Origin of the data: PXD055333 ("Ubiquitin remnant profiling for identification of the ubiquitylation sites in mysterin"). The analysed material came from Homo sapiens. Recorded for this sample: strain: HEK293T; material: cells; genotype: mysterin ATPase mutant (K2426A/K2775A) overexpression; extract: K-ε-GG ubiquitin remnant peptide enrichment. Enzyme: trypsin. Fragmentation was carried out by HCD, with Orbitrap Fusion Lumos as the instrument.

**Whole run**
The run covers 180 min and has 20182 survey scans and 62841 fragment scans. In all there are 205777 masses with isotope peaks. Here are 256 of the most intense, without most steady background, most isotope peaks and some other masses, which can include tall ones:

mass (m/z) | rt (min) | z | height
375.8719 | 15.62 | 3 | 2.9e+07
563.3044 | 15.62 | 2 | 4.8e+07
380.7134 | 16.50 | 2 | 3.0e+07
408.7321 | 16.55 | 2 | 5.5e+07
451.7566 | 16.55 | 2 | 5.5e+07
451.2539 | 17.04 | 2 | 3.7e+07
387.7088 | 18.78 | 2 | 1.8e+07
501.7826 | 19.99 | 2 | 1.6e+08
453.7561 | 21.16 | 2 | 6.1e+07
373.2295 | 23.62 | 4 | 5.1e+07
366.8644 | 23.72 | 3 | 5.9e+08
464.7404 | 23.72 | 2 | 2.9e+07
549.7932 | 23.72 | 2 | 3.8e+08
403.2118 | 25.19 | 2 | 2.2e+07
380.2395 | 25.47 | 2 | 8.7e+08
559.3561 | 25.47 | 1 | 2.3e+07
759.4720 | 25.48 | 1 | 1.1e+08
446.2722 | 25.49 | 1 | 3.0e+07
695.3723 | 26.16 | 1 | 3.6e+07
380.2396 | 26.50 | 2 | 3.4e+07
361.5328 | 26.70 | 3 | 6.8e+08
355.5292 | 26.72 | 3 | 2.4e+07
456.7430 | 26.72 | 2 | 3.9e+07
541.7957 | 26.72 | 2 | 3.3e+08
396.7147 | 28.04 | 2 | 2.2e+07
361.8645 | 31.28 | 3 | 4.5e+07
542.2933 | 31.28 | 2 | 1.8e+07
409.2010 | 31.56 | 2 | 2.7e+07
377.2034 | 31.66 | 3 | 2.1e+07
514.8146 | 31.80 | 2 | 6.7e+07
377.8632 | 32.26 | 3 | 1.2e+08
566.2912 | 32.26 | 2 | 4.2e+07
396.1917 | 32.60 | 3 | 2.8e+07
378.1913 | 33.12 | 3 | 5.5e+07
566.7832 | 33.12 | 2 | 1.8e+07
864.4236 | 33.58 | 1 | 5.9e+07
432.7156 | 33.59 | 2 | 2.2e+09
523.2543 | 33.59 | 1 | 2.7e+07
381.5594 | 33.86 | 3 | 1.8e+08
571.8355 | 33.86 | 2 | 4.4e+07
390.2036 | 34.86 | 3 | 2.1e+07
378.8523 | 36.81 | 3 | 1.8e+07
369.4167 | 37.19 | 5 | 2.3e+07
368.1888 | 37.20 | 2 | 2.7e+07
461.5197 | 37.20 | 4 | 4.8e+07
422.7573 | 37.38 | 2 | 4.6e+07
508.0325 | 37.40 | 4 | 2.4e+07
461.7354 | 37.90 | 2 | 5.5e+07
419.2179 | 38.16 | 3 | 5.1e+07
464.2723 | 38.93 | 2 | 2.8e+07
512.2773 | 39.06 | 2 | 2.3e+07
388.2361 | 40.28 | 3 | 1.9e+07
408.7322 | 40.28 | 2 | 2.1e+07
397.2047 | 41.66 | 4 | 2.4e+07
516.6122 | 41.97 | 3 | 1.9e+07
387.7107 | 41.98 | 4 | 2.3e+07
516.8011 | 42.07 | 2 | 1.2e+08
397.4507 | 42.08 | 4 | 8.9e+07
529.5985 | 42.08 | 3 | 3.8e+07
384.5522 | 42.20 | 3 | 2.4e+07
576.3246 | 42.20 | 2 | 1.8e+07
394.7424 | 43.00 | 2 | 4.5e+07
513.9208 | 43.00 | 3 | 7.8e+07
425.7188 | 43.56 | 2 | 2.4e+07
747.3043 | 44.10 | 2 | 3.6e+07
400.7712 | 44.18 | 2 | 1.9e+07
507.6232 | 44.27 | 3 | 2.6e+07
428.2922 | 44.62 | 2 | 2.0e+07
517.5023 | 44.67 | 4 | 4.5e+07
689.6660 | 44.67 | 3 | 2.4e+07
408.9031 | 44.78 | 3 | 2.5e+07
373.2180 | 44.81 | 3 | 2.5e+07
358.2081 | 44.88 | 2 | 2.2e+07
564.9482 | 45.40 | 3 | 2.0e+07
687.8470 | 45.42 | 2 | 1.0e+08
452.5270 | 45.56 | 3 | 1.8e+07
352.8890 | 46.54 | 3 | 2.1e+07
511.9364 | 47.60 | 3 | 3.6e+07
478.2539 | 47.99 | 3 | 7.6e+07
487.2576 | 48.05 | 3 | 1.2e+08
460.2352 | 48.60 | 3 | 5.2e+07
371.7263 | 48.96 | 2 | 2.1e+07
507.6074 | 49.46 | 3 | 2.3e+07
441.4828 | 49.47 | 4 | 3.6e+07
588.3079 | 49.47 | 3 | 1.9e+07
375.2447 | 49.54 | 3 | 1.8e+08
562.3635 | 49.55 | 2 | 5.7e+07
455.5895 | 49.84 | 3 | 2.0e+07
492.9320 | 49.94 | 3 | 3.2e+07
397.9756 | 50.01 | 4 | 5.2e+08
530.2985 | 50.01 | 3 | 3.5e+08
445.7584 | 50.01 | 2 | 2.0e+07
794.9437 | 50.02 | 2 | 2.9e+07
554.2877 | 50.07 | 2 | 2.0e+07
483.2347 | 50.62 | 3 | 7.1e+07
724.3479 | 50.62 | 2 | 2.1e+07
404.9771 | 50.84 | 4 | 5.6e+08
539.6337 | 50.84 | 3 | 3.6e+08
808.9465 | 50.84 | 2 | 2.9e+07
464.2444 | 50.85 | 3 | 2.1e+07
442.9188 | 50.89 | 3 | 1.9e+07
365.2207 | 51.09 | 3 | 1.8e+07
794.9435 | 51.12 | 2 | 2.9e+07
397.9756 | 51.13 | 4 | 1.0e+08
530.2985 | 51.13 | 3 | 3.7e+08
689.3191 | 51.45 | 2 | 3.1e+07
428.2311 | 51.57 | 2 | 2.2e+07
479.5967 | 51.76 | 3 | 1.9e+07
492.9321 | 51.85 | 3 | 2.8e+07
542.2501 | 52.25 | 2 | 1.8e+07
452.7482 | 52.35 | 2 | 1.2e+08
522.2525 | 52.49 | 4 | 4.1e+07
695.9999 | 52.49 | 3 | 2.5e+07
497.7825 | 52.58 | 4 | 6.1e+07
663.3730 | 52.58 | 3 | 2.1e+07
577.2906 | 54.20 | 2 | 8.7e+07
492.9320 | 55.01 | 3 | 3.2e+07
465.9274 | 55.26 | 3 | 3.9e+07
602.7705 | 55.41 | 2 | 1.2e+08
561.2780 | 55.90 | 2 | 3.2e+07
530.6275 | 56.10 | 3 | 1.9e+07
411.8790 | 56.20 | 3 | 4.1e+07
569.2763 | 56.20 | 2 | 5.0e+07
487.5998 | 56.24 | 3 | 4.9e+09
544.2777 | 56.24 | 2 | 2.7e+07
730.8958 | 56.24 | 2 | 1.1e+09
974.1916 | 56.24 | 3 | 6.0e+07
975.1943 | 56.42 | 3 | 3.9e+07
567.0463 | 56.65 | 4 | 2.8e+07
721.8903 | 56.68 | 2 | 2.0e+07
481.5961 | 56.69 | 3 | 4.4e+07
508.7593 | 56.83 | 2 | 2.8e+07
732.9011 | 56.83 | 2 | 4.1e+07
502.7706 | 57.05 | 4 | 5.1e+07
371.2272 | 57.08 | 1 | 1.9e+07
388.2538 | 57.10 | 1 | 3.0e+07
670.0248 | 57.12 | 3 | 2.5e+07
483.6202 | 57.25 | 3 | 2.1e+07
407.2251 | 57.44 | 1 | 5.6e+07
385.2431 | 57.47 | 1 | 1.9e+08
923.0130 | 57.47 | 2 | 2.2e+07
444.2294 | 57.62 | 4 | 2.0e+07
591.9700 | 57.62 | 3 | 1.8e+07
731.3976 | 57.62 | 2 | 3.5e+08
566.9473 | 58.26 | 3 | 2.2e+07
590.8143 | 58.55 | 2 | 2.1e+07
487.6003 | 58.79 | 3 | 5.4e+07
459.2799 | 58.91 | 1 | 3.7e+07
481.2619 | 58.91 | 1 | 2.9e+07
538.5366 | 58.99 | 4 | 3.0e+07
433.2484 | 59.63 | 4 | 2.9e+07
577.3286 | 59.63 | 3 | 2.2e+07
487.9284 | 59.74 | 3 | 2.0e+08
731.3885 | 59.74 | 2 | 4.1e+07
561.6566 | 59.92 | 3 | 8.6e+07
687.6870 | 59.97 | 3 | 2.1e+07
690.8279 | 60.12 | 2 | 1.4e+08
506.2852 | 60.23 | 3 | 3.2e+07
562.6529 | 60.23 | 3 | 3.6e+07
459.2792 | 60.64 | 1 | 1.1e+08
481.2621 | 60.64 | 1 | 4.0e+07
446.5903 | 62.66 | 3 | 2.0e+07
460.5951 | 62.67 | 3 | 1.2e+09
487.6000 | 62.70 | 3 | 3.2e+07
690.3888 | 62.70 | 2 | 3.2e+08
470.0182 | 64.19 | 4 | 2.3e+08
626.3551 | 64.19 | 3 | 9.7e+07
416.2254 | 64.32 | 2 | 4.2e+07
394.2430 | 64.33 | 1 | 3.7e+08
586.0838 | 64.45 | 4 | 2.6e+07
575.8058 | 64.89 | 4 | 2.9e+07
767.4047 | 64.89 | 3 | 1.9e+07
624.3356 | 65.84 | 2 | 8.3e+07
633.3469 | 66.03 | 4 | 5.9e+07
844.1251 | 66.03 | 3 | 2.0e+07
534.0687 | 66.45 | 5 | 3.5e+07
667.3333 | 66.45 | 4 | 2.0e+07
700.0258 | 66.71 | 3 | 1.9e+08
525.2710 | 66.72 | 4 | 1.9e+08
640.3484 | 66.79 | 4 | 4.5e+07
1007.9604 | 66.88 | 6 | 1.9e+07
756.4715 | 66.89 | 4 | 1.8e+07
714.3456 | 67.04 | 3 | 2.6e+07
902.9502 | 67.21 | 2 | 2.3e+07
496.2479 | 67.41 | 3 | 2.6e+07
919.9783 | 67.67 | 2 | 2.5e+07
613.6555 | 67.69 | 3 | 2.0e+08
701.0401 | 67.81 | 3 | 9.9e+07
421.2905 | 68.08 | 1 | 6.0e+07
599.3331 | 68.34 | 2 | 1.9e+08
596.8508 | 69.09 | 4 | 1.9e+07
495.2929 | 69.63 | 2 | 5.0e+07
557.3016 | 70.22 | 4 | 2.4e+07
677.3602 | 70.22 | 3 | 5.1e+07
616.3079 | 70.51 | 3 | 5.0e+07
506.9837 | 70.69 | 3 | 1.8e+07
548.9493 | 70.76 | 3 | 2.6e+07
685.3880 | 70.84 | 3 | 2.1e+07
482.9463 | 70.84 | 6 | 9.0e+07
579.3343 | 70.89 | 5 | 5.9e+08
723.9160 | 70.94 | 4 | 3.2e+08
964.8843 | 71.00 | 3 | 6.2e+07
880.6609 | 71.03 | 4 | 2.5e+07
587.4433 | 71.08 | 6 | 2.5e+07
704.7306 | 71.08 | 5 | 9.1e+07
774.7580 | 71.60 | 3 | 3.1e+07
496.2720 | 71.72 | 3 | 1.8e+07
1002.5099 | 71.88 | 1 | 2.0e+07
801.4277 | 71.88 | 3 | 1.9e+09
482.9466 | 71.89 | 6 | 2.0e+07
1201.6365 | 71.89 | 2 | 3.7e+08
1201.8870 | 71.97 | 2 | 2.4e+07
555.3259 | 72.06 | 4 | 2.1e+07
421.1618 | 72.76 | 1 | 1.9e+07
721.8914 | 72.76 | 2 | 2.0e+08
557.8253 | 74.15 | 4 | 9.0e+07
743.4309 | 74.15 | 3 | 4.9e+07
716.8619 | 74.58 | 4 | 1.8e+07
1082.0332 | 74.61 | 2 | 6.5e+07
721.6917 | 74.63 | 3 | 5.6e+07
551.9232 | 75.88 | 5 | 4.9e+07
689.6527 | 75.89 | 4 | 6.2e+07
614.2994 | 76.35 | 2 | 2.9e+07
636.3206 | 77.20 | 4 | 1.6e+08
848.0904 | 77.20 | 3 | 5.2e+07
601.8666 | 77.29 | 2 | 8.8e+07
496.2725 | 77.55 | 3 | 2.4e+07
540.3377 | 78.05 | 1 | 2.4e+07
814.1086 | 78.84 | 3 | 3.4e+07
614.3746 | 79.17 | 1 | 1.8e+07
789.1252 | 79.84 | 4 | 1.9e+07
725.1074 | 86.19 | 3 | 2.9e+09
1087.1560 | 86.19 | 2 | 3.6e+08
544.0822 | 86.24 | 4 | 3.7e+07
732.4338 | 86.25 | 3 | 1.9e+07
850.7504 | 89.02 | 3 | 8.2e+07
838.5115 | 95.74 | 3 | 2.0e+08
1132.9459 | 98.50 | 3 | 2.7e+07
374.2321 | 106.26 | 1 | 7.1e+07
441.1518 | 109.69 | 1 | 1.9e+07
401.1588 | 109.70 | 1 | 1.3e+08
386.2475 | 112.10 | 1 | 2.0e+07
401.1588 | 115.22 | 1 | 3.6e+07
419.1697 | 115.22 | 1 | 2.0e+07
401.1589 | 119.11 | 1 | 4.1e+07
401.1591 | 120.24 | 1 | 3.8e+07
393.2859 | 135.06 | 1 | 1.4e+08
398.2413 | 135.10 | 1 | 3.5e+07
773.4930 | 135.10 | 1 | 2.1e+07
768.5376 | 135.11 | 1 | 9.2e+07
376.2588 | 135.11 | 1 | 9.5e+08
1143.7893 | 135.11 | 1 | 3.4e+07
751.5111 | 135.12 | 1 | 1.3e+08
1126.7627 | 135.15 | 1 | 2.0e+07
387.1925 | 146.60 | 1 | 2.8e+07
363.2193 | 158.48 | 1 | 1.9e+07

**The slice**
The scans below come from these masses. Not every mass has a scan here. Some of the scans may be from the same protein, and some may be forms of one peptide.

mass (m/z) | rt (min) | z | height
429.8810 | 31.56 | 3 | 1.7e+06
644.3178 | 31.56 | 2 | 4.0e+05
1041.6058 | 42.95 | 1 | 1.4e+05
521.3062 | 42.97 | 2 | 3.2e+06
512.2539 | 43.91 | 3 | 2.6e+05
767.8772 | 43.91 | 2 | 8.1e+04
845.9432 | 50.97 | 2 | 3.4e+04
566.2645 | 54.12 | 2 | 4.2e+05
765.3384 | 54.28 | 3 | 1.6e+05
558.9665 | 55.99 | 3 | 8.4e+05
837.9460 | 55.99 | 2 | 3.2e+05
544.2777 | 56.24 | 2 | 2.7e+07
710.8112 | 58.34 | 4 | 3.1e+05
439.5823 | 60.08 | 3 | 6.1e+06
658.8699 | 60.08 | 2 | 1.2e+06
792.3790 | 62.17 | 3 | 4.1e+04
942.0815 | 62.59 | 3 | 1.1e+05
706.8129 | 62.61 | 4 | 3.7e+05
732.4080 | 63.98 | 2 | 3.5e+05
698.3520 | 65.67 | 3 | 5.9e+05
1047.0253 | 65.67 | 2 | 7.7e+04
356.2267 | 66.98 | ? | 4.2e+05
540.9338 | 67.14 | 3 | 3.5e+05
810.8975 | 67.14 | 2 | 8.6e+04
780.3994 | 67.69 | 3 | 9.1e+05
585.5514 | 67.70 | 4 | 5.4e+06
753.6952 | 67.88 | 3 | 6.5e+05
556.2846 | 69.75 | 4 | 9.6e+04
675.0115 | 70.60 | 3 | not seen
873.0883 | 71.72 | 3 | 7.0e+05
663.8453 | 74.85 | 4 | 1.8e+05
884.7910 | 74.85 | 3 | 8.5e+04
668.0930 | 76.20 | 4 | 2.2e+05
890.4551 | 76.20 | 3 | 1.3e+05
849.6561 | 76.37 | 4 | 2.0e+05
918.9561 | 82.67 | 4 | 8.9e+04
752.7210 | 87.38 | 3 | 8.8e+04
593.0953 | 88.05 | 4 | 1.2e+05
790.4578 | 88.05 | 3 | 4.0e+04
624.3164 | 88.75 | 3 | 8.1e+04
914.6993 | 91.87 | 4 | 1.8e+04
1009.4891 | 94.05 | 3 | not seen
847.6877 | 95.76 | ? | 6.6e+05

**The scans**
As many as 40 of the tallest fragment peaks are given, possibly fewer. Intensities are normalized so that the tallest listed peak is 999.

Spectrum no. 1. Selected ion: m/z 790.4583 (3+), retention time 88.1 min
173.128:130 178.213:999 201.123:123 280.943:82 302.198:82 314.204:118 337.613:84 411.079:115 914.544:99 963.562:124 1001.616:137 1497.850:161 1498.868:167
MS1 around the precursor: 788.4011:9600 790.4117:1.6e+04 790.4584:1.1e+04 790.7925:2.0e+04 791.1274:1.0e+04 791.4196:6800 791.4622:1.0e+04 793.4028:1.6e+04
Possible identities: {"TVLMVAEKPSLAQSIAK(gg)ILSR": "tentative"}
Protein: DNA topoisomerase 3-beta-1 (TOP3B, O95985), if the peptide is right
Peak labels: {"y8": 1001.616, "y13": 1497.850, "b2": 201.123, "b3": 314.204, "a2": 173.128}

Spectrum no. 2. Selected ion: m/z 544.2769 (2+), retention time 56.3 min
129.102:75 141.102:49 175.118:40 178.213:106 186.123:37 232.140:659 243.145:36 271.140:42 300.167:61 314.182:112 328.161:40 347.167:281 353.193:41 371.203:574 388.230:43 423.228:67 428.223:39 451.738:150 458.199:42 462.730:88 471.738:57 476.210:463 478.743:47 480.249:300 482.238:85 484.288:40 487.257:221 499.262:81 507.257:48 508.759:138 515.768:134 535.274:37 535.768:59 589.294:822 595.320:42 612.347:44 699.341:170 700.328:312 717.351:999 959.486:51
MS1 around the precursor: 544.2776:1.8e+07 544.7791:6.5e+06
Possible identities: unidentified

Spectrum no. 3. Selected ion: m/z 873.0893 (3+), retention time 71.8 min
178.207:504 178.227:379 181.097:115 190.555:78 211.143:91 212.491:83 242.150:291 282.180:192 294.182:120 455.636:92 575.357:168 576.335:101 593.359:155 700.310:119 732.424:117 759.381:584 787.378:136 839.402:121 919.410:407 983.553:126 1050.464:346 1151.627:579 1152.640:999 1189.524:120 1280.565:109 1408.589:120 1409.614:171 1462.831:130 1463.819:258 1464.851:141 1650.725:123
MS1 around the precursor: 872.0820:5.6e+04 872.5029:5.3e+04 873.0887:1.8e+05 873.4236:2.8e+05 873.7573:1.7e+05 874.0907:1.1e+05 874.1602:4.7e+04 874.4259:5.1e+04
Possible identities: {"LQQQLQDIK(gg)EQTMC(cam)PVC(cam)LDR": "good"}
Protein: E3 ubiquitin-protein ligase MIB1 (MIB1, Q86YT6)
Peak labels: {"y6": 759.381, "y7": 919.410, "y8": 1050.464, "y11": 1408.589, "y12": 1650.725, "b2": 242.150}

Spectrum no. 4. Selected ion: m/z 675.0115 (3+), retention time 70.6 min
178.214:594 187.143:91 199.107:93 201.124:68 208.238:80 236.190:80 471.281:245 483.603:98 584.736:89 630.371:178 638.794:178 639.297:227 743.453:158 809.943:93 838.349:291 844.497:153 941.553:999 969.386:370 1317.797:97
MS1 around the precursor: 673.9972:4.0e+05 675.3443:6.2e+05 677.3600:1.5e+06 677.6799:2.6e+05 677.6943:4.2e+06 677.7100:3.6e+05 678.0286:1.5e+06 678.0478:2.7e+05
Possible identities: {"GHGEWAEAMLPTLGK(gg)VGR": "good"}
Protein: E3 ubiquitin-protein ligase MIB1 (MIB1, Q86YT6)
Peak labels: {"y5": 630.371, "y6": 743.453, "y7": 844.497, "y8": 941.553, "y8 2+": 471.281, "b8": 838.349, "b9": 969.386, "internal PT": 199.107}

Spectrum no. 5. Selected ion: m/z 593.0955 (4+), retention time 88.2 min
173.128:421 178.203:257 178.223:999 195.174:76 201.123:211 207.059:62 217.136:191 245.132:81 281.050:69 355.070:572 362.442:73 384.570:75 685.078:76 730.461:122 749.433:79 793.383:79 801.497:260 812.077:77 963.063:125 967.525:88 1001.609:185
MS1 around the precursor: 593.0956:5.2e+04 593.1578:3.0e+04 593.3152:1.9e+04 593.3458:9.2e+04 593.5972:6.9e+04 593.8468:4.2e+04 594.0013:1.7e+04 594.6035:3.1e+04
Possible identities: {"TVLMVAEKPSLAQSIAK(gg)ILSR": "good"}
Protein: DNA topoisomerase 3-beta-1 (TOP3B, O95985)
Peak labels: {"y5": 730.461, "y6": 801.497, "y8": 1001.609, "y13 2+": 749.433, "y17 2+": 963.063, "b2": 201.123, "a2": 173.128}

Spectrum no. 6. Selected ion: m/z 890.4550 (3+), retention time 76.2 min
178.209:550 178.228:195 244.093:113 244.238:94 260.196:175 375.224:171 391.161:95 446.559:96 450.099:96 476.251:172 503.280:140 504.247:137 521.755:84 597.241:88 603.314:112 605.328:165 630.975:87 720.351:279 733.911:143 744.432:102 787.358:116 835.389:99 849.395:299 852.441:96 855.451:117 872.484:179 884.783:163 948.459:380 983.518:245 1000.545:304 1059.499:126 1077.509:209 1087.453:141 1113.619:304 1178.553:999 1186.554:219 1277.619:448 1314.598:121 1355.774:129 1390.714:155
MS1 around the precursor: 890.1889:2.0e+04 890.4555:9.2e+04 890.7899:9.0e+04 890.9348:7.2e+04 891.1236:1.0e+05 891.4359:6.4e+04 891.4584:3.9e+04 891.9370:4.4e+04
Possible identities: {"DKDNTNVNADVQK(gg)LQQQLQDIK": "firm"}
Protein: E3 ubiquitin-protein ligase MIB1 (MIB1, Q86YT6)
Peak labels: {"y2": 260.196, "y3": 375.224, "y4": 503.280, "y6": 744.432, "y7": 872.484, "y8": 1000.545, "y9": 1113.619, "y10": 1355.774, "b7": 787.358, "b10": 1087.453, "b11": 1186.554, "b12": 1314.598, "y7-NH3": 855.451, "y8-NH3": 983.518, "y11-NH3 2+": 733.911, "precursor-NH3 3+": 884.783}

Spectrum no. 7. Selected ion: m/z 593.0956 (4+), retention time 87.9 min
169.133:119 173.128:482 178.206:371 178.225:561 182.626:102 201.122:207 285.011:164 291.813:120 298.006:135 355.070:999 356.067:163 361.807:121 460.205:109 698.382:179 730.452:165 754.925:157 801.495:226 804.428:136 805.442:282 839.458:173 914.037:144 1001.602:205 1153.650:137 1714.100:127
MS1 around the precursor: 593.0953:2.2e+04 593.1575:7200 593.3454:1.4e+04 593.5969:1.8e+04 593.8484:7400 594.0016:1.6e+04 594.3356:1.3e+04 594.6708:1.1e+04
Same precursor as scan 5 and at about the same time. The peaks in common include that scan's b2, y5, y6 and y8.
Possible identities: {"TVLMVAEKPSLAQSIAK(gg)ILSR": "tentative"}
Protein: DNA topoisomerase 3-beta-1 (TOP3B, O95985), if the peptide is right
Peak labels: {"y5": 730.452, "y6": 801.495, "y8": 1001.602, "b2": 201.122, "a2": 173.128}

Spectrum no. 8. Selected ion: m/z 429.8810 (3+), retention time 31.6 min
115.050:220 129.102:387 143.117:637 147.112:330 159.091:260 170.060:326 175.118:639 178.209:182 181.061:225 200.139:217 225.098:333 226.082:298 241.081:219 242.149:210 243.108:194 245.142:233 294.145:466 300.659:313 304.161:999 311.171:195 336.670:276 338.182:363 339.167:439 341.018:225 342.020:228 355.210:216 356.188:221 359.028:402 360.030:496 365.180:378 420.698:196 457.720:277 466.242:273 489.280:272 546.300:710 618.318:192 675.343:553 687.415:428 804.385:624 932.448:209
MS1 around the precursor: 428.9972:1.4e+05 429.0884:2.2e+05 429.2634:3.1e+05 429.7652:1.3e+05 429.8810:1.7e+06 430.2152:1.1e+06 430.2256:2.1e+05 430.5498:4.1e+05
Possible identities: {"QNLQEEK(gg)ER": "firm"}
Protein: FAS-associated factor 2 (FAF2, Q96CS3)
Peak labels: {"y1": 175.118, "y2": 304.161, "y3": 546.300, "y4": 675.343, "y5": 804.385, "y6": 932.448, "b2": 243.108, "y6-H2O 2+": 457.720, "b2-H2O": 225.098, "b2-NH3": 226.082, "b3-H2O": 338.182, "b3-NH3": 339.167, "b4-H2O": 466.242, "internal LQ": 242.149}

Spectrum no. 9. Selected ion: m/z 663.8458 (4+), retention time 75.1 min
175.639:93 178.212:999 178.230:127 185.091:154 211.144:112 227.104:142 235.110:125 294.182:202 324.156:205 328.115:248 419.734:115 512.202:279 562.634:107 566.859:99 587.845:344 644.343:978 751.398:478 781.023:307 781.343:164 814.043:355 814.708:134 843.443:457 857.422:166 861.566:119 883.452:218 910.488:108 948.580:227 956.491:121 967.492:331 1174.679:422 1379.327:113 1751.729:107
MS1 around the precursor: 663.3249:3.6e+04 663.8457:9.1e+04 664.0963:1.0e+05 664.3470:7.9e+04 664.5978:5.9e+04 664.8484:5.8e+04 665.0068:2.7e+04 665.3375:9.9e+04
Possible identities: {"KLEC(cam)LPPEPSPDDPESVK(gg)IIFK": "good"}
Protein: FAS-associated factor 2 (FAF2, Q96CS3)
Peak labels: {"y2": 294.182, "y6": 861.566, "y7": 948.580, "y9": 1174.679, "y9 2+": 587.845, "y12 2+": 751.398, "y14 2+": 843.443, "y14 3+": 562.634, "y16 2+": 956.491, "b5": 644.343, "b7 2+": 419.734, "b8": 967.492, "internal PS": 185.091, "internal LP": 211.144, "internal PE": 227.104, "internal PPE": 324.156, "internal PDD": 328.115, "internal PSPDD": 512.202}

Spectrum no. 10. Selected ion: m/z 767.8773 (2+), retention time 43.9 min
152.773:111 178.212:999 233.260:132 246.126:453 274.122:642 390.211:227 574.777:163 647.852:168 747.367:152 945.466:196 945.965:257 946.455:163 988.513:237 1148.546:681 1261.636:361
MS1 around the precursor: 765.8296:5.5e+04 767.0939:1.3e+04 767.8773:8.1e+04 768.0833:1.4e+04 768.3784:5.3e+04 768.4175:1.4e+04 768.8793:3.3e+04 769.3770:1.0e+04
Possible identities: {"C(cam)LIC(cam)K(gg)EQVQSR": "good"}
Protein: E3 ubiquitin-protein ligase MIB1 (MIB1, Q86YT6)
Peak labels: {"y3": 390.211, "y7": 988.513, "y8": 1148.546, "y8 2+": 574.777, "y9": 1261.636, "b2": 274.122, "a2": 246.126}

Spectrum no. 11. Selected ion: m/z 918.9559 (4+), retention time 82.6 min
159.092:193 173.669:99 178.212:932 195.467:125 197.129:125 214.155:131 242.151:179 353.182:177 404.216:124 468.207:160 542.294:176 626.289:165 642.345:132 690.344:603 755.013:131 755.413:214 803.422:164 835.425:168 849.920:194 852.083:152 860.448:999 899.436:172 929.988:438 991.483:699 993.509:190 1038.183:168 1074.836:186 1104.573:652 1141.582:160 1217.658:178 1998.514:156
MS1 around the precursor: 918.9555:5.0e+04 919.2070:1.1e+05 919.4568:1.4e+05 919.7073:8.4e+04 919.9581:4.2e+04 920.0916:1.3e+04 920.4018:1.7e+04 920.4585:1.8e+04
Possible identities: {"QLQDMQDVGKVDAAWEPSK(gg)NTLIMGLGTQGAEK": "good"}
Protein: E3 ubiquitin-protein ligase MIB1 (MIB1, Q86YT6)
Peak labels: {"y4": 404.216, "y7": 690.344, "y8": 803.422, "y9": 860.448, "y10": 991.483, "y11": 1104.573, "y12": 1217.658, "y17 2+": 929.988, "b2": 242.151, "b3-NH3": 353.182, "b4-NH3": 468.207, "a2": 214.155, "imm W": 159.092}

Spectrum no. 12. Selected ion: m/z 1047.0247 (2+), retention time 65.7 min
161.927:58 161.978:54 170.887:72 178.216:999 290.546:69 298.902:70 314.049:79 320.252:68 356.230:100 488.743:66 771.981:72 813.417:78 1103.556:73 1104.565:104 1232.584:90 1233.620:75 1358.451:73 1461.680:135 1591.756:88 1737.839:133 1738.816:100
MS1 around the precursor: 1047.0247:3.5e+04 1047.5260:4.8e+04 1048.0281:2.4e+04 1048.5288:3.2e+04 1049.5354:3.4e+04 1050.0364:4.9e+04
Possible identities: {"K(gg)LFETQESGDLNEELVK": "good"}
Protein: E3 ubiquitin-protein ligase MIB1 (MIB1, Q86YT6)
Peak labels: {"y10": 1103.556, "y11": 1232.584, "y13": 1461.680, "y15": 1737.839, "b2": 356.230}

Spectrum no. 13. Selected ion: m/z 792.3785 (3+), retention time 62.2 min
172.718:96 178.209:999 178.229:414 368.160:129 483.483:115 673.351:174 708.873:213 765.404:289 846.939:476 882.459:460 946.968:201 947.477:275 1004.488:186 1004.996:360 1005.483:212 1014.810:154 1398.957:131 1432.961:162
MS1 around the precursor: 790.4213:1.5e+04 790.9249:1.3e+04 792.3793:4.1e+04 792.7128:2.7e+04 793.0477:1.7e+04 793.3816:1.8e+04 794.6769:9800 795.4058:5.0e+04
Possible identities: {"(pyro)-QQQDEAYLASLRADQEK(gg)ER": "good"}
Protein: FAS-associated factor 2 (FAF2, Q96CS3)
Peak labels: {"y10 2+": 673.351, "y11 2+": 708.873, "y12 2+": 765.404, "y13 2+": 846.939, "y14 2+": 882.459, "y15 2+": 946.968, "y16 2+": 1004.488, "b3": 368.160, "y15 2+ isotope": 947.477, "y16 2+ isotope": 1004.996}

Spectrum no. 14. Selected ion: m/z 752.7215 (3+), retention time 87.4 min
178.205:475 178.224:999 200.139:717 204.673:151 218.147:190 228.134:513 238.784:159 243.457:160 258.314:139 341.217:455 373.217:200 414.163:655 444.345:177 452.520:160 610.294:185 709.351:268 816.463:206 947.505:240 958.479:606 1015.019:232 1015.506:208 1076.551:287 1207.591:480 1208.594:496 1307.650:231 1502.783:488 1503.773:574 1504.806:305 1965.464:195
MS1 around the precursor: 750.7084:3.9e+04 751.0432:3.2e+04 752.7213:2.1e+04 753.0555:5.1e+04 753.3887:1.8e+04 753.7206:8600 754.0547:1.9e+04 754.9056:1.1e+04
Possible identities: {"NLLPSNDPVVMEMASK(gg)AIGR": "good"}
Protein: Serine/threonine-protein kinase mTOR (MTOR, P42345)
Peak labels: {"y6 2+": 373.217, "y7": 816.463, "y8": 947.505, "y9": 1076.551, "y10": 1207.591, "y13": 1502.783, "y17 2+": 958.479, "y18 2+": 1015.019, "b2": 228.134, "b3": 341.217, "a2": 200.139, "internal PSND": 414.163, "y10 isotope": 1208.594}

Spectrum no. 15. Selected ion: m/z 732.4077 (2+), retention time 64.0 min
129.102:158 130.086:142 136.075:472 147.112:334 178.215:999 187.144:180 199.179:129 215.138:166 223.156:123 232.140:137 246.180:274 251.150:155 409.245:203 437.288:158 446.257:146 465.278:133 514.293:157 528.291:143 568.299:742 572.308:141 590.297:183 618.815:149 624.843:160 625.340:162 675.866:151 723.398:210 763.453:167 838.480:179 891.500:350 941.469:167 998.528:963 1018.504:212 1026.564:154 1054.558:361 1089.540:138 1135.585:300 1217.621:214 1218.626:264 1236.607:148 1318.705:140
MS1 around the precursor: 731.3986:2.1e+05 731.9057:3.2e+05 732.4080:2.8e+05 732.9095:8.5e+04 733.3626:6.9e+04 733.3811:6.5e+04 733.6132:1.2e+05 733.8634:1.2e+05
Possible identities: none found

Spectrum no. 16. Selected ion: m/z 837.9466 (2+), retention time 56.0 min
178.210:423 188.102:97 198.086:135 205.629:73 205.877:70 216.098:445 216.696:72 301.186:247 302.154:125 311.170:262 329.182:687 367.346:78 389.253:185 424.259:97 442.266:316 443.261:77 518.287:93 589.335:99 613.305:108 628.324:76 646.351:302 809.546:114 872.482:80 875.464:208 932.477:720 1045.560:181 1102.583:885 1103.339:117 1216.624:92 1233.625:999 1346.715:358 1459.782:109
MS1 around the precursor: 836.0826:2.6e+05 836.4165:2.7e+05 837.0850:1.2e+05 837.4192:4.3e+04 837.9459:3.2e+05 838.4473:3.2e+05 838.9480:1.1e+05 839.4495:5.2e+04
Possible identities: {"NTLIMGLGTQGAEK(gg)K": "firm"}
Protein: E3 ubiquitin-protein ligase MIB1 (MIB1, Q86YT6)
Peak labels: {"y2": 389.253, "y3": 518.287, "y4": 589.335, "y5": 646.351, "y7": 875.464, "y8": 932.477, "y9": 1045.560, "y10": 1102.583, "y11": 1233.625, "y12": 1346.715, "y13": 1459.782, "b2": 216.098, "b3": 329.182, "b4": 442.266, "b2-H2O": 198.086, "b3-H2O": 311.170, "b4-H2O": 424.259, "b6-NH3": 613.305, "a2": 188.102, "a3": 301.186, "internal IMG": 302.154}

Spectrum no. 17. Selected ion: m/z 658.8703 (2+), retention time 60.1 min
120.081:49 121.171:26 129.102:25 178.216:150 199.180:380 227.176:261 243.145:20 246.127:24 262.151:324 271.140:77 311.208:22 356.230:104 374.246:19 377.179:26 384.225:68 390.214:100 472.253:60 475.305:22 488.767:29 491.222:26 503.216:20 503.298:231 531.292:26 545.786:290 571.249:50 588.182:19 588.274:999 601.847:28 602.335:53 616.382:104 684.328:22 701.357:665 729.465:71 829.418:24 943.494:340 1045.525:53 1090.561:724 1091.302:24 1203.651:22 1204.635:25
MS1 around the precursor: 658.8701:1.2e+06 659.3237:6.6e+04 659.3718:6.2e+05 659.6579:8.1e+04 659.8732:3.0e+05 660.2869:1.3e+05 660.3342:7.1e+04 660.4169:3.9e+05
Possible identities: {"IIFK(gg)LPNDSR": "firm"}
Protein: FAS-associated factor 2 (FAF2, Q96CS3)
Peak labels: {"y2": 262.151, "y3": 377.179, "y4": 491.222, "y5": 588.274, "y6": 701.357, "y7": 943.494, "y7 2+": 472.253, "y8": 1090.561, "y8 2+": 545.786, "y9": 1203.651, "b2": 227.176, "b3": 374.246, "b4": 616.382, "b5": 729.465, "y5-NH3": 571.249, "y6-NH3": 684.328, "b3-H2O": 356.230, "a2": 199.180, "internal FK(gg)": 390.214, "internal IFK(gg)": 503.298, "imm F": 120.081}

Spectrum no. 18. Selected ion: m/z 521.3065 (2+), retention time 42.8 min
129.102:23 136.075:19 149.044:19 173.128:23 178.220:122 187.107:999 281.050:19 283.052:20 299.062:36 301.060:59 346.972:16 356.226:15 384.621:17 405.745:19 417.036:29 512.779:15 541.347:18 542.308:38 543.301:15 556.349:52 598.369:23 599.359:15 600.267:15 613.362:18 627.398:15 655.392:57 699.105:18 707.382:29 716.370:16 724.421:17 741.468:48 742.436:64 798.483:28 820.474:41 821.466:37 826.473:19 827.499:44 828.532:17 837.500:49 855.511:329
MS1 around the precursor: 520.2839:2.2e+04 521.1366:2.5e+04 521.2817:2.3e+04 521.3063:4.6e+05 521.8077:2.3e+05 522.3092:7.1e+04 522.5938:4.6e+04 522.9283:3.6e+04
Possible identities: {"GK(gg)K(gg)LSLPA": "good"}
Protein: ER lumen protein-retaining receptor 2 (KDELR2, P33947) (or a close relative)
Peak labels: {"y2": 187.107, "b3": 542.308, "b4": 655.392, "b6": 855.511, "b5-H2O": 724.421, "b6-H2O": 837.500, "a4": 627.398, "internal K(gg)LSL": 556.349, "internal K(gg)K(gg)L": 598.369}

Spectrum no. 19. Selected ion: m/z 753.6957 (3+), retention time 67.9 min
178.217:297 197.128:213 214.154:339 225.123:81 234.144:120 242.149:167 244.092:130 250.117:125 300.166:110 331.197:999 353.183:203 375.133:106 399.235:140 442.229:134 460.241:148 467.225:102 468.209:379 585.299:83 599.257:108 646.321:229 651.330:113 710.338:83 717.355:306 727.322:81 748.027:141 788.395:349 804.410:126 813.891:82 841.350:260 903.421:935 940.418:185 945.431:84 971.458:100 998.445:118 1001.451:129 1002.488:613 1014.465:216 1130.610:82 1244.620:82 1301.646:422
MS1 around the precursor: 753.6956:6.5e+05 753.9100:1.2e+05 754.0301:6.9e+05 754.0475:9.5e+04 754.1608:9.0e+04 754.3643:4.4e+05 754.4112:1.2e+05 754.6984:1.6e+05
Possible identities: {"QLQDMQDVGK(gg)VDAAWEPSK": "firm"}
Protein: E3 ubiquitin-protein ligase MIB1 (MIB1, Q86YT6)
Peak labels: {"y2": 234.144, "y3": 331.197, "y4": 460.241, "y5": 646.321, "y6": 717.355, "y7": 788.395, "y8": 903.421, "y9": 1002.488, "y10": 1244.620, "y11": 1301.646, "y11 2+": 651.330, "y16 2+": 945.431, "b2": 242.149, "y4-H2O": 442.229, "y14-NH3 2+": 813.891, "b2-NH3": 225.123, "b3-NH3": 353.183, "b4-H2O": 467.225, "b4-NH3": 468.209, "b5-NH3": 599.257, "b7-H2O": 841.350, "b8-H2O": 940.418, "a2": 214.154, "precursor-NH3 3+": 748.027, "internal QD": 244.092, "internal GK(gg)": 300.166, "internal QDM": 375.133, "internal VGK(gg)": 399.235}

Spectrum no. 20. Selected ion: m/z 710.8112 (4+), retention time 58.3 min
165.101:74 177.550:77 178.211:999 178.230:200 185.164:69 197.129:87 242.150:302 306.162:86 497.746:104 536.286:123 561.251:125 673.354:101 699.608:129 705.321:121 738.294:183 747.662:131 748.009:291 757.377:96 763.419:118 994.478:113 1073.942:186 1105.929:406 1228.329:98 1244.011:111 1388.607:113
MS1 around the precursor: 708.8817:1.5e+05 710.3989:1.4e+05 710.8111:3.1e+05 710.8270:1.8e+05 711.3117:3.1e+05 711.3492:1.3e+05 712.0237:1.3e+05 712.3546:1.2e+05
Possible identities: {"AAVLFQPC(cam)GHMC(cam)AC(cam)ENC(cam)ANLM(ox)K(gg)K": "tentative"}
Protein: E3 ubiquitin-protein ligase MIB1 (MIB1, Q86YT6), if the peptide is right
Peak labels: {"y3": 536.286, "y5": 763.419, "y7": 994.478, "y7 2+": 497.746, "y17 2+": 1105.929, "b3": 242.150, "y17-CH4SO 2+": 1073.942}

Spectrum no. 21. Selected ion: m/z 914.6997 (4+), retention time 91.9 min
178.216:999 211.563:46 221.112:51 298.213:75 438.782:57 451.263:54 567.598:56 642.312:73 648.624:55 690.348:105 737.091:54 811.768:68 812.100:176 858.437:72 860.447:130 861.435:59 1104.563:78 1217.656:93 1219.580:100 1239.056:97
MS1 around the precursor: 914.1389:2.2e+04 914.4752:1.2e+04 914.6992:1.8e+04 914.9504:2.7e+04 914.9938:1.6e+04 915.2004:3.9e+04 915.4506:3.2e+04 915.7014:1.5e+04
Possible identities: {"(pyro)-QLQDMQDVGKVDAAWEPSK(gg)NTLIMGLGTQGAEK": "tentative", "(pyro)-QLQDMQDVGK(gg)VDAAWEPSKNTLIMGLGTQGAEK": "speculative"}
Protein: E3 ubiquitin-protein ligase MIB1 (MIB1, Q86YT6), if the peptide is right
Peak labels under the best match: {"y7": 690.348, "y9": 860.447, "y11": 1104.563, "y12": 1217.656}

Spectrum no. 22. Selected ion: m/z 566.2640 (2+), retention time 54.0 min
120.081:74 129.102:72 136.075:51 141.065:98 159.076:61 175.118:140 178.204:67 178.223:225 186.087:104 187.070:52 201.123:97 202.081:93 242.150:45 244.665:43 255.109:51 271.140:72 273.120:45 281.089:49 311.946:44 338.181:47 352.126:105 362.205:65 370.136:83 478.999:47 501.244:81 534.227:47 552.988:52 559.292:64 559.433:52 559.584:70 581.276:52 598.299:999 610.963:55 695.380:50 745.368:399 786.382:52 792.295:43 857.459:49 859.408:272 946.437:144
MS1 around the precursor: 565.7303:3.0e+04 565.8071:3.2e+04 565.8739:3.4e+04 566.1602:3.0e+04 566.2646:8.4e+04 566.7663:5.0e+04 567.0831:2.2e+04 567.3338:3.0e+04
Possible identities: {"GGASNFPYYR": "firm"}
Protein: Zinc finger and BTB domain-containing protein 5 (ZBTB5, O15062)
Peak labels: {"y1": 175.118, "y2": 338.181, "y3": 501.244, "y4": 598.299, "y5": 745.368, "y6": 859.408, "y7": 946.437, "b3": 186.087, "b4": 273.120, "b6": 534.227, "y4-NH3": 581.276, "b4-H2O": 255.109, "b5-NH3": 370.136, "internal AS-H2O": 141.065, "internal AS": 159.076, "internal SN": 202.081, "imm F": 120.081, "imm Y": 136.075}

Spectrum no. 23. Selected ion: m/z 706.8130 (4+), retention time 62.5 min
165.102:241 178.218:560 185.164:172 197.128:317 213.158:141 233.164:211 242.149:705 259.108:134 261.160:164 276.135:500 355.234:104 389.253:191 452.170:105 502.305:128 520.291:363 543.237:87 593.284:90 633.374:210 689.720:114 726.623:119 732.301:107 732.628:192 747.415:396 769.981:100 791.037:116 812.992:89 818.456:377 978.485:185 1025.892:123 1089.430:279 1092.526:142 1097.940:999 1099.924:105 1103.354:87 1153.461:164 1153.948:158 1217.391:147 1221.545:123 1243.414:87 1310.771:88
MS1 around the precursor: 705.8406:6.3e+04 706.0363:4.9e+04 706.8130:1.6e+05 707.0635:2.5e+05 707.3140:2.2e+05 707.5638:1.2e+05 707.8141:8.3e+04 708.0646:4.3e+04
Possible identities: {"AAVLFQPC(cam)GHMC(cam)AC(cam)ENC(cam)ANLMK(gg)K": "firm"}
Protein: E3 ubiquitin-protein ligase MIB1 (MIB1, Q86YT6)
Peak labels: {"y2": 389.253, "y3": 520.291, "y4": 633.374, "y5": 747.415, "y6": 818.456, "y7": 978.485, "y8": 1092.526, "y17 2+": 1097.940, "y17 3+": 732.301, "b3": 242.149, "b4": 355.234, "b5": 502.305, "y17-NH3 2+": 1089.430, "y18-NH3 2+": 1153.461, "internal VL-CO": 185.164, "internal VL": 213.158, "internal LF-CO": 233.164, "internal LF": 261.160, "internal FQ": 276.135, "internal PC(cam)GH": 452.170}

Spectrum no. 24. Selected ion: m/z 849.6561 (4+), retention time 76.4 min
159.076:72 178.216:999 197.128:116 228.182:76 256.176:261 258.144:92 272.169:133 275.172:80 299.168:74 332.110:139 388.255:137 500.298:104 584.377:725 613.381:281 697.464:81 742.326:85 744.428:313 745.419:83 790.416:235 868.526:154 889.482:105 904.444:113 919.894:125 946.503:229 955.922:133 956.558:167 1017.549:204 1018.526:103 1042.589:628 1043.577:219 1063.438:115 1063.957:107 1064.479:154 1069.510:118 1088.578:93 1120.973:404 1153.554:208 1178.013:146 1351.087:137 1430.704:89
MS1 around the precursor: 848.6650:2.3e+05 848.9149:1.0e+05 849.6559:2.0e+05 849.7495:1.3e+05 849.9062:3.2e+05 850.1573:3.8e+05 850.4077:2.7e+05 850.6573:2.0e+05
Possible identities: {"RVPFIMC(cam)C(cam)GGK(gg)SSEDATDDISSGNIPVLQK": "firm"}
Protein: E3 ubiquitin-protein ligase MIB1 (MIB1, Q86YT6)
Peak labels: {"y2": 275.172, "y3": 388.255, "y5": 584.377, "y6": 697.464, "y8": 868.526, "y10": 1042.589, "b2": 256.176, "b4": 500.298, "b5": 613.381, "b6": 744.428, "b7": 904.444, "b8": 1064.479, "b15 2+": 919.894, "b19 2+": 1120.973, "y2-NH3": 258.144, "a2": 228.182, "internal VP": 197.128, "internal SED": 332.110}

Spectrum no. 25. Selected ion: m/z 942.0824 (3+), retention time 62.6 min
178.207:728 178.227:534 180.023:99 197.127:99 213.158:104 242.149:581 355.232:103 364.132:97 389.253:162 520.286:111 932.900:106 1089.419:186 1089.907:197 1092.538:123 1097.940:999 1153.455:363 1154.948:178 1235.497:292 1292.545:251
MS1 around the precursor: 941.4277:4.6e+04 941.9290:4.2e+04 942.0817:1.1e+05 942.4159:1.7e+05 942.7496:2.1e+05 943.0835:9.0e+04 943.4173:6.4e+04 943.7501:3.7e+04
Same neutral mass as scan 23, in a different charge state and at about the same time. The peaks in common include that scan's b3, b4, y2, y3, y8 and y17 2+.
Possible identities: {"AAVLFQPC(cam)GHMC(cam)AC(cam)ENC(cam)ANLMK(gg)K": "good"}
Protein: E3 ubiquitin-protein ligase MIB1 (MIB1, Q86YT6)
Peak labels: {"y2": 389.253, "y3": 520.286, "y8": 1092.538, "y17 2+": 1097.940, "y19 2+": 1235.497, "b3": 242.149, "b4": 355.232, "y17-NH3 2+": 1089.419, "y18-NH3 2+": 1153.455, "internal VL": 213.158}

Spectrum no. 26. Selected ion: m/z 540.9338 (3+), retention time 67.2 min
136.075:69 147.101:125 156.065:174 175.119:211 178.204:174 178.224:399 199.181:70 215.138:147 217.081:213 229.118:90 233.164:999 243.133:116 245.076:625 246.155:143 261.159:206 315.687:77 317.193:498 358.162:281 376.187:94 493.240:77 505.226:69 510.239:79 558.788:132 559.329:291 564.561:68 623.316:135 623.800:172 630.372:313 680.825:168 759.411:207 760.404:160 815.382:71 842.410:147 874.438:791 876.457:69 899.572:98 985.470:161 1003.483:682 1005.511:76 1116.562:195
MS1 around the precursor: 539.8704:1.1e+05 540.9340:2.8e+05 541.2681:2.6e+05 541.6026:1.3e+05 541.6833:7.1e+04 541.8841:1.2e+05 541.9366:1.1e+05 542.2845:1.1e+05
Possible identities: {"FLDELEDEAK(gg)AAR": "firm"}
Protein: Cytochrome c oxidase assembly factor 3 homolog, mitochondrial (COA3, Q9Y2R0)
Peak labels: {"y1": 175.119, "y2": 246.155, "y3": 317.193, "y4": 559.329, "y5": 630.372, "y5 2+": 315.687, "y6": 759.411, "y7": 874.438, "y8": 1003.483, "y9": 1116.562, "y9 2+": 558.788, "y10 2+": 623.316, "y11 2+": 680.825, "b2": 261.159, "b3": 376.187, "b4": 505.226, "y8-H2O": 985.470, "y8-H2O 2+": 493.240, "a2": 233.164, "internal EL-CO": 215.138, "internal DE-CO": 217.081, "internal LD": 229.118, "internal EL": 243.133, "internal DE": 245.076, "internal LDE": 358.162}

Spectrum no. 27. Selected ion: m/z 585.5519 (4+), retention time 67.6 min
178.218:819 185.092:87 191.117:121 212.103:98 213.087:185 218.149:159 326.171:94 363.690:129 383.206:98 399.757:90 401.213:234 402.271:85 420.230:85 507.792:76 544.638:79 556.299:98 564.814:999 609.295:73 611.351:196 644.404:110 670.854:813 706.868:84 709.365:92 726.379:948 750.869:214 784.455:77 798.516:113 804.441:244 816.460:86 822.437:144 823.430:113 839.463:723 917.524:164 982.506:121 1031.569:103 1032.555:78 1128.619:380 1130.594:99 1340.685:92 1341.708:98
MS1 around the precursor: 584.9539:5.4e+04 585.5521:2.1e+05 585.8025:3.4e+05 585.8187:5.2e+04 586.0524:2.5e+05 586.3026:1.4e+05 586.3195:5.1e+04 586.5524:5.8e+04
Possible identities: {"KGQSPLDLC(cam)PDPNLC(cam)K(gg)ALAK": "firm"}
Protein: E3 ubiquitin-protein ligase MIB1 (MIB1, Q86YT6)
Peak labels: {"y2": 218.149, "y4": 402.271, "y5": 644.404, "y6": 804.441, "y7": 917.524, "y8": 1031.569, "y9": 1128.619, "y9 2+": 564.814, "y11": 1340.685, "y11 2+": 670.854, "y12 2+": 750.869, "b4": 401.213, "b6": 611.351, "b7": 726.379, "b7 2+": 363.690, "b8": 839.463, "b8 2+": 420.230, "y9-NH3 2+": 556.299, "b4-H2O": 383.206, "b8-NH3": 822.437, "internal SP": 185.092, "internal PN": 212.103, "internal PD": 213.087, "internal PLD": 326.171}

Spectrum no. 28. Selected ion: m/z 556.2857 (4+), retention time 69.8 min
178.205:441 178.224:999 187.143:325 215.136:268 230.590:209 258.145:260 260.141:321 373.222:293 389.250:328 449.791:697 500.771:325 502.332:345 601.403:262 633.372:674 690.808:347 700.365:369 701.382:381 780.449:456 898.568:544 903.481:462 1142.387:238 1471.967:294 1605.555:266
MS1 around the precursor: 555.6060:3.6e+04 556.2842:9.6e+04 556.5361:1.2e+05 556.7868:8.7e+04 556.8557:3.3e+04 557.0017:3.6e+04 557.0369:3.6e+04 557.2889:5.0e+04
Possible identities: {"MKIPETLEEDQQFMLK(gg)K": "good"}
Protein: Translocation protein SEC63 homolog (SEC63, Q9UGP8)
Peak labels: {"y2": 389.250, "y3": 502.332, "y4": 633.372, "y5": 780.449, "b2": 260.141, "b3": 373.222, "b6": 700.365}

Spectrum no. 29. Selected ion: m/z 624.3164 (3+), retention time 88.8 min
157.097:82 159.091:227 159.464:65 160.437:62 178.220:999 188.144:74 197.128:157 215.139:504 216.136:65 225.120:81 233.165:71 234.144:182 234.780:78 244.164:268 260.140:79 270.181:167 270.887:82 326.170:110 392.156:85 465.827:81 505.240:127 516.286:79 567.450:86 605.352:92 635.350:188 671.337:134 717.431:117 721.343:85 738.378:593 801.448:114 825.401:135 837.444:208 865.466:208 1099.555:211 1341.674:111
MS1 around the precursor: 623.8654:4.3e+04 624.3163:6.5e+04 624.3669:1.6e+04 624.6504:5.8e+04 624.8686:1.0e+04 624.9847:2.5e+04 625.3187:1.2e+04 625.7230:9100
Possible identities: {"EITWK(gg)DFVNNYLSK": "good"}
Protein: Mitochondrial inner membrane m-AAA protease component AFG3L2 (AFG3L2, Q9Y4W6)
Peak labels: {"y2": 234.144, "y6": 738.378, "y7": 837.444, "y10": 1341.674, "y10 2+": 671.337, "y2-H2O": 216.136, "y6-NH3": 721.343, "b2-H2O": 225.120, "b3-H2O": 326.170, "a2": 215.139, "internal NNY": 392.156, "internal K(gg)DF": 505.240, "imm W": 159.091}

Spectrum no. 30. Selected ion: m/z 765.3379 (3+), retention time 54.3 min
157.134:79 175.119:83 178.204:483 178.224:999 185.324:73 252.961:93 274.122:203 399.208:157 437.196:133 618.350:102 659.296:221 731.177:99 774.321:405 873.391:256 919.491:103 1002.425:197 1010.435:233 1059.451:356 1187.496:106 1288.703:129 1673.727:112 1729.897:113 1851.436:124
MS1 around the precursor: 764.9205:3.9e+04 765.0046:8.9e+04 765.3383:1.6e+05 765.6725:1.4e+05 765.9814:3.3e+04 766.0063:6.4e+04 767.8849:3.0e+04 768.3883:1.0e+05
Possible identities: not identified

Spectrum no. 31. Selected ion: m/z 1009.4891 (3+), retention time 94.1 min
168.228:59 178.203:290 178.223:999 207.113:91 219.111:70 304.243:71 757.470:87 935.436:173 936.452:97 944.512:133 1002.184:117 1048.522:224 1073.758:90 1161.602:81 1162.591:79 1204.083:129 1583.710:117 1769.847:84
Possible identities: {"AFTVDSPVQQALWC(cam)DFIISQDK(gg)SEK": "good"}
Protein: Anaphase-promoting complex subunit 1 (ANAPC1, Q9H1A4)
Peak labels: {"y7": 935.436, "y8": 1048.522, "y9": 1161.602, "b2": 219.111}

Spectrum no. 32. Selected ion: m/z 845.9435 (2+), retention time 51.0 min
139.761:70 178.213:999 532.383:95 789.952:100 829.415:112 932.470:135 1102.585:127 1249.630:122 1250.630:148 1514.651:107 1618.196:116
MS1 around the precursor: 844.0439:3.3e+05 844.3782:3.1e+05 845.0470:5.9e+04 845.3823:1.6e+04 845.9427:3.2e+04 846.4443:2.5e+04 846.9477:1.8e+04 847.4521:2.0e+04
Against scan 16, the neutral mass is about 15.99 Da heavier. Recurring here: scan 16's y8 and y10. Moved by the same mass: that scan's y11 to 1249.630.
Possible identities: {"NTLIM(ox)GLGTQGAEK(gg)K": "tentative", "NTLIM(ox)GLGTQGAEKK(gg)": "speculative"}
Protein: E3 ubiquitin-protein ligase MIB1 (MIB1, Q86YT6), if the peptide is right
Peak labels under the best match: {"y8": 932.470, "y10": 1102.585, "y11": 1249.630, "y11 isotope": 1250.630}

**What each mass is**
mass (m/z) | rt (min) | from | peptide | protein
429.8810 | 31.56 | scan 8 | QNLQEEK(gg)ER | FAF2
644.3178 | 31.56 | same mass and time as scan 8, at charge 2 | QNLQEEK(gg)ER | FAF2
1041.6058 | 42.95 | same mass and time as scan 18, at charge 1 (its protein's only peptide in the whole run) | GK(gg)K(gg)LSLPA | KDELR2 (or a close relative) (rests on one peptide)
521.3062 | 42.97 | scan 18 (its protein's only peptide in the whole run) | GK(gg)K(gg)LSLPA | KDELR2 (or a close relative) (rests on one peptide)
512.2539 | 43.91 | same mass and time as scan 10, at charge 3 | C(cam)LIC(cam)K(gg)EQVQSR | MIB1
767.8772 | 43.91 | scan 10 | C(cam)LIC(cam)K(gg)EQVQSR | MIB1
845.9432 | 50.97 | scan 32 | NTLIM(ox)GLGTQGAEK(gg)K (uncertain) | MIB1, if the peptide is right
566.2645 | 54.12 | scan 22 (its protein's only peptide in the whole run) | GGASNFPYYR | ZBTB5 (rests on one peptide)
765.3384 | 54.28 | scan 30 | unassigned | -
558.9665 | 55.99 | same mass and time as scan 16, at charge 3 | NTLIMGLGTQGAEK(gg)K | MIB1
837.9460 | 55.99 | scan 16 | NTLIMGLGTQGAEK(gg)K | MIB1
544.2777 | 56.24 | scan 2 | unassigned | -
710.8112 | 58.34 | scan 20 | AAVLFQPC(cam)GHMC(cam)AC(cam)ENC(cam)ANLM(ox)K(gg)K (uncertain) | MIB1, if the peptide is right
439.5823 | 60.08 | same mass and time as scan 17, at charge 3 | IIFK(gg)LPNDSR | FAF2
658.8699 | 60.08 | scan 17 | IIFK(gg)LPNDSR | FAF2
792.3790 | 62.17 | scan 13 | (pyro)-QQQDEAYLASLRADQEK(gg)ER | FAF2
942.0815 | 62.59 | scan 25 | AAVLFQPC(cam)GHMC(cam)AC(cam)ENC(cam)ANLMK(gg)K | MIB1
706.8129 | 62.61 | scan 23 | AAVLFQPC(cam)GHMC(cam)AC(cam)ENC(cam)ANLMK(gg)K | MIB1
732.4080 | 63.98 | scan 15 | unassigned | -
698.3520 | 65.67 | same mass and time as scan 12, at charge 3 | K(gg)LFETQESGDLNEELVK | MIB1
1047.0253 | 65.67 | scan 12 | K(gg)LFETQESGDLNEELVK | MIB1
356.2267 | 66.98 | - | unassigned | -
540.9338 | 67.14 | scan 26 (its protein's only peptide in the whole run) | FLDELEDEAK(gg)AAR | COA3 (rests on one peptide)
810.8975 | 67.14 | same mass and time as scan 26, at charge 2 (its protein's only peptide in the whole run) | FLDELEDEAK(gg)AAR | COA3 (rests on one peptide)
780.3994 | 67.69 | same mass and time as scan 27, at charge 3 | KGQSPLDLC(cam)PDPNLC(cam)K(gg)ALAK | MIB1
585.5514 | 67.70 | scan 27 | KGQSPLDLC(cam)PDPNLC(cam)K(gg)ALAK | MIB1
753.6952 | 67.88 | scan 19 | QLQDMQDVGK(gg)VDAAWEPSK | MIB1
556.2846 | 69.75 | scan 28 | MKIPETLEEDQQFMLK(gg)K | SEC63
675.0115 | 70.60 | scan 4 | GHGEWAEAMLPTLGK(gg)VGR | MIB1
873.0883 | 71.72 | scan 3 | LQQQLQDIK(gg)EQTMC(cam)PVC(cam)LDR | MIB1
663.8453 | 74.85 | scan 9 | KLEC(cam)LPPEPSPDDPESVK(gg)IIFK | FAF2
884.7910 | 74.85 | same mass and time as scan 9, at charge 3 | KLEC(cam)LPPEPSPDDPESVK(gg)IIFK | FAF2
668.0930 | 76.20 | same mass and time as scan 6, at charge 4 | DKDNTNVNADVQK(gg)LQQQLQDIK | MIB1
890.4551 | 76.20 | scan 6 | DKDNTNVNADVQK(gg)LQQQLQDIK | MIB1
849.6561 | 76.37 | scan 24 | RVPFIMC(cam)C(cam)GGK(gg)SSEDATDDISSGNIPVLQK | MIB1
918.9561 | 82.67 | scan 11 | QLQDMQDVGKVDAAWEPSK(gg)NTLIMGLGTQGAEK | MIB1
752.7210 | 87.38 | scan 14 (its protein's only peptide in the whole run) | NLLPSNDPVVMEMASK(gg)AIGR | MTOR (rests on one peptide)
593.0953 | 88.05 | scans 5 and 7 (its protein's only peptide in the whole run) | TVLMVAEKPSLAQSIAK(gg)ILSR | TOP3B (rests on one peptide)
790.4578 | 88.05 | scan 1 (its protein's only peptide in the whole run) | TVLMVAEKPSLAQSIAK(gg)ILSR (uncertain) | TOP3B, if the peptide is right (rests on one peptide)
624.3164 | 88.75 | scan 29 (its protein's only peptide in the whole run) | EITWK(gg)DFVNNYLSK | AFG3L2 (rests on one peptide)
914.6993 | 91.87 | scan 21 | (pyro)-QLQDMQDVGKVDAAWEPSK(gg)NTLIMGLGTQGAEK (only a guess) | MIB1, if the peptide is right
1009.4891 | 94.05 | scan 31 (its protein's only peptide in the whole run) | AFTVDSPVQQALWC(cam)DFIISQDK(gg)SEK | ANAPC1 (rests on one peptide)
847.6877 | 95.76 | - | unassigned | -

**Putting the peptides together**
- Scans 3, 4, 6, 10, 11, 12, 16, 19, 23, 24, 25 and 27: 11 peptides of E3 ubiquitin-protein ligase MIB1 (MIB1, Q86YT6). These scans cover residues 354-371, 421-437, 717-750, 772-791, 850-860, 874-896 and 907-969 of its 1006 residues. Scans 20, 21 and 32 may belong here too.
- Scans 8, 9, 13 and 17: 4 peptides of FAS-associated factor 2 (FAF2, Q96CS3). These scans cover residues 291-309 and 337-373 of its 445 residues.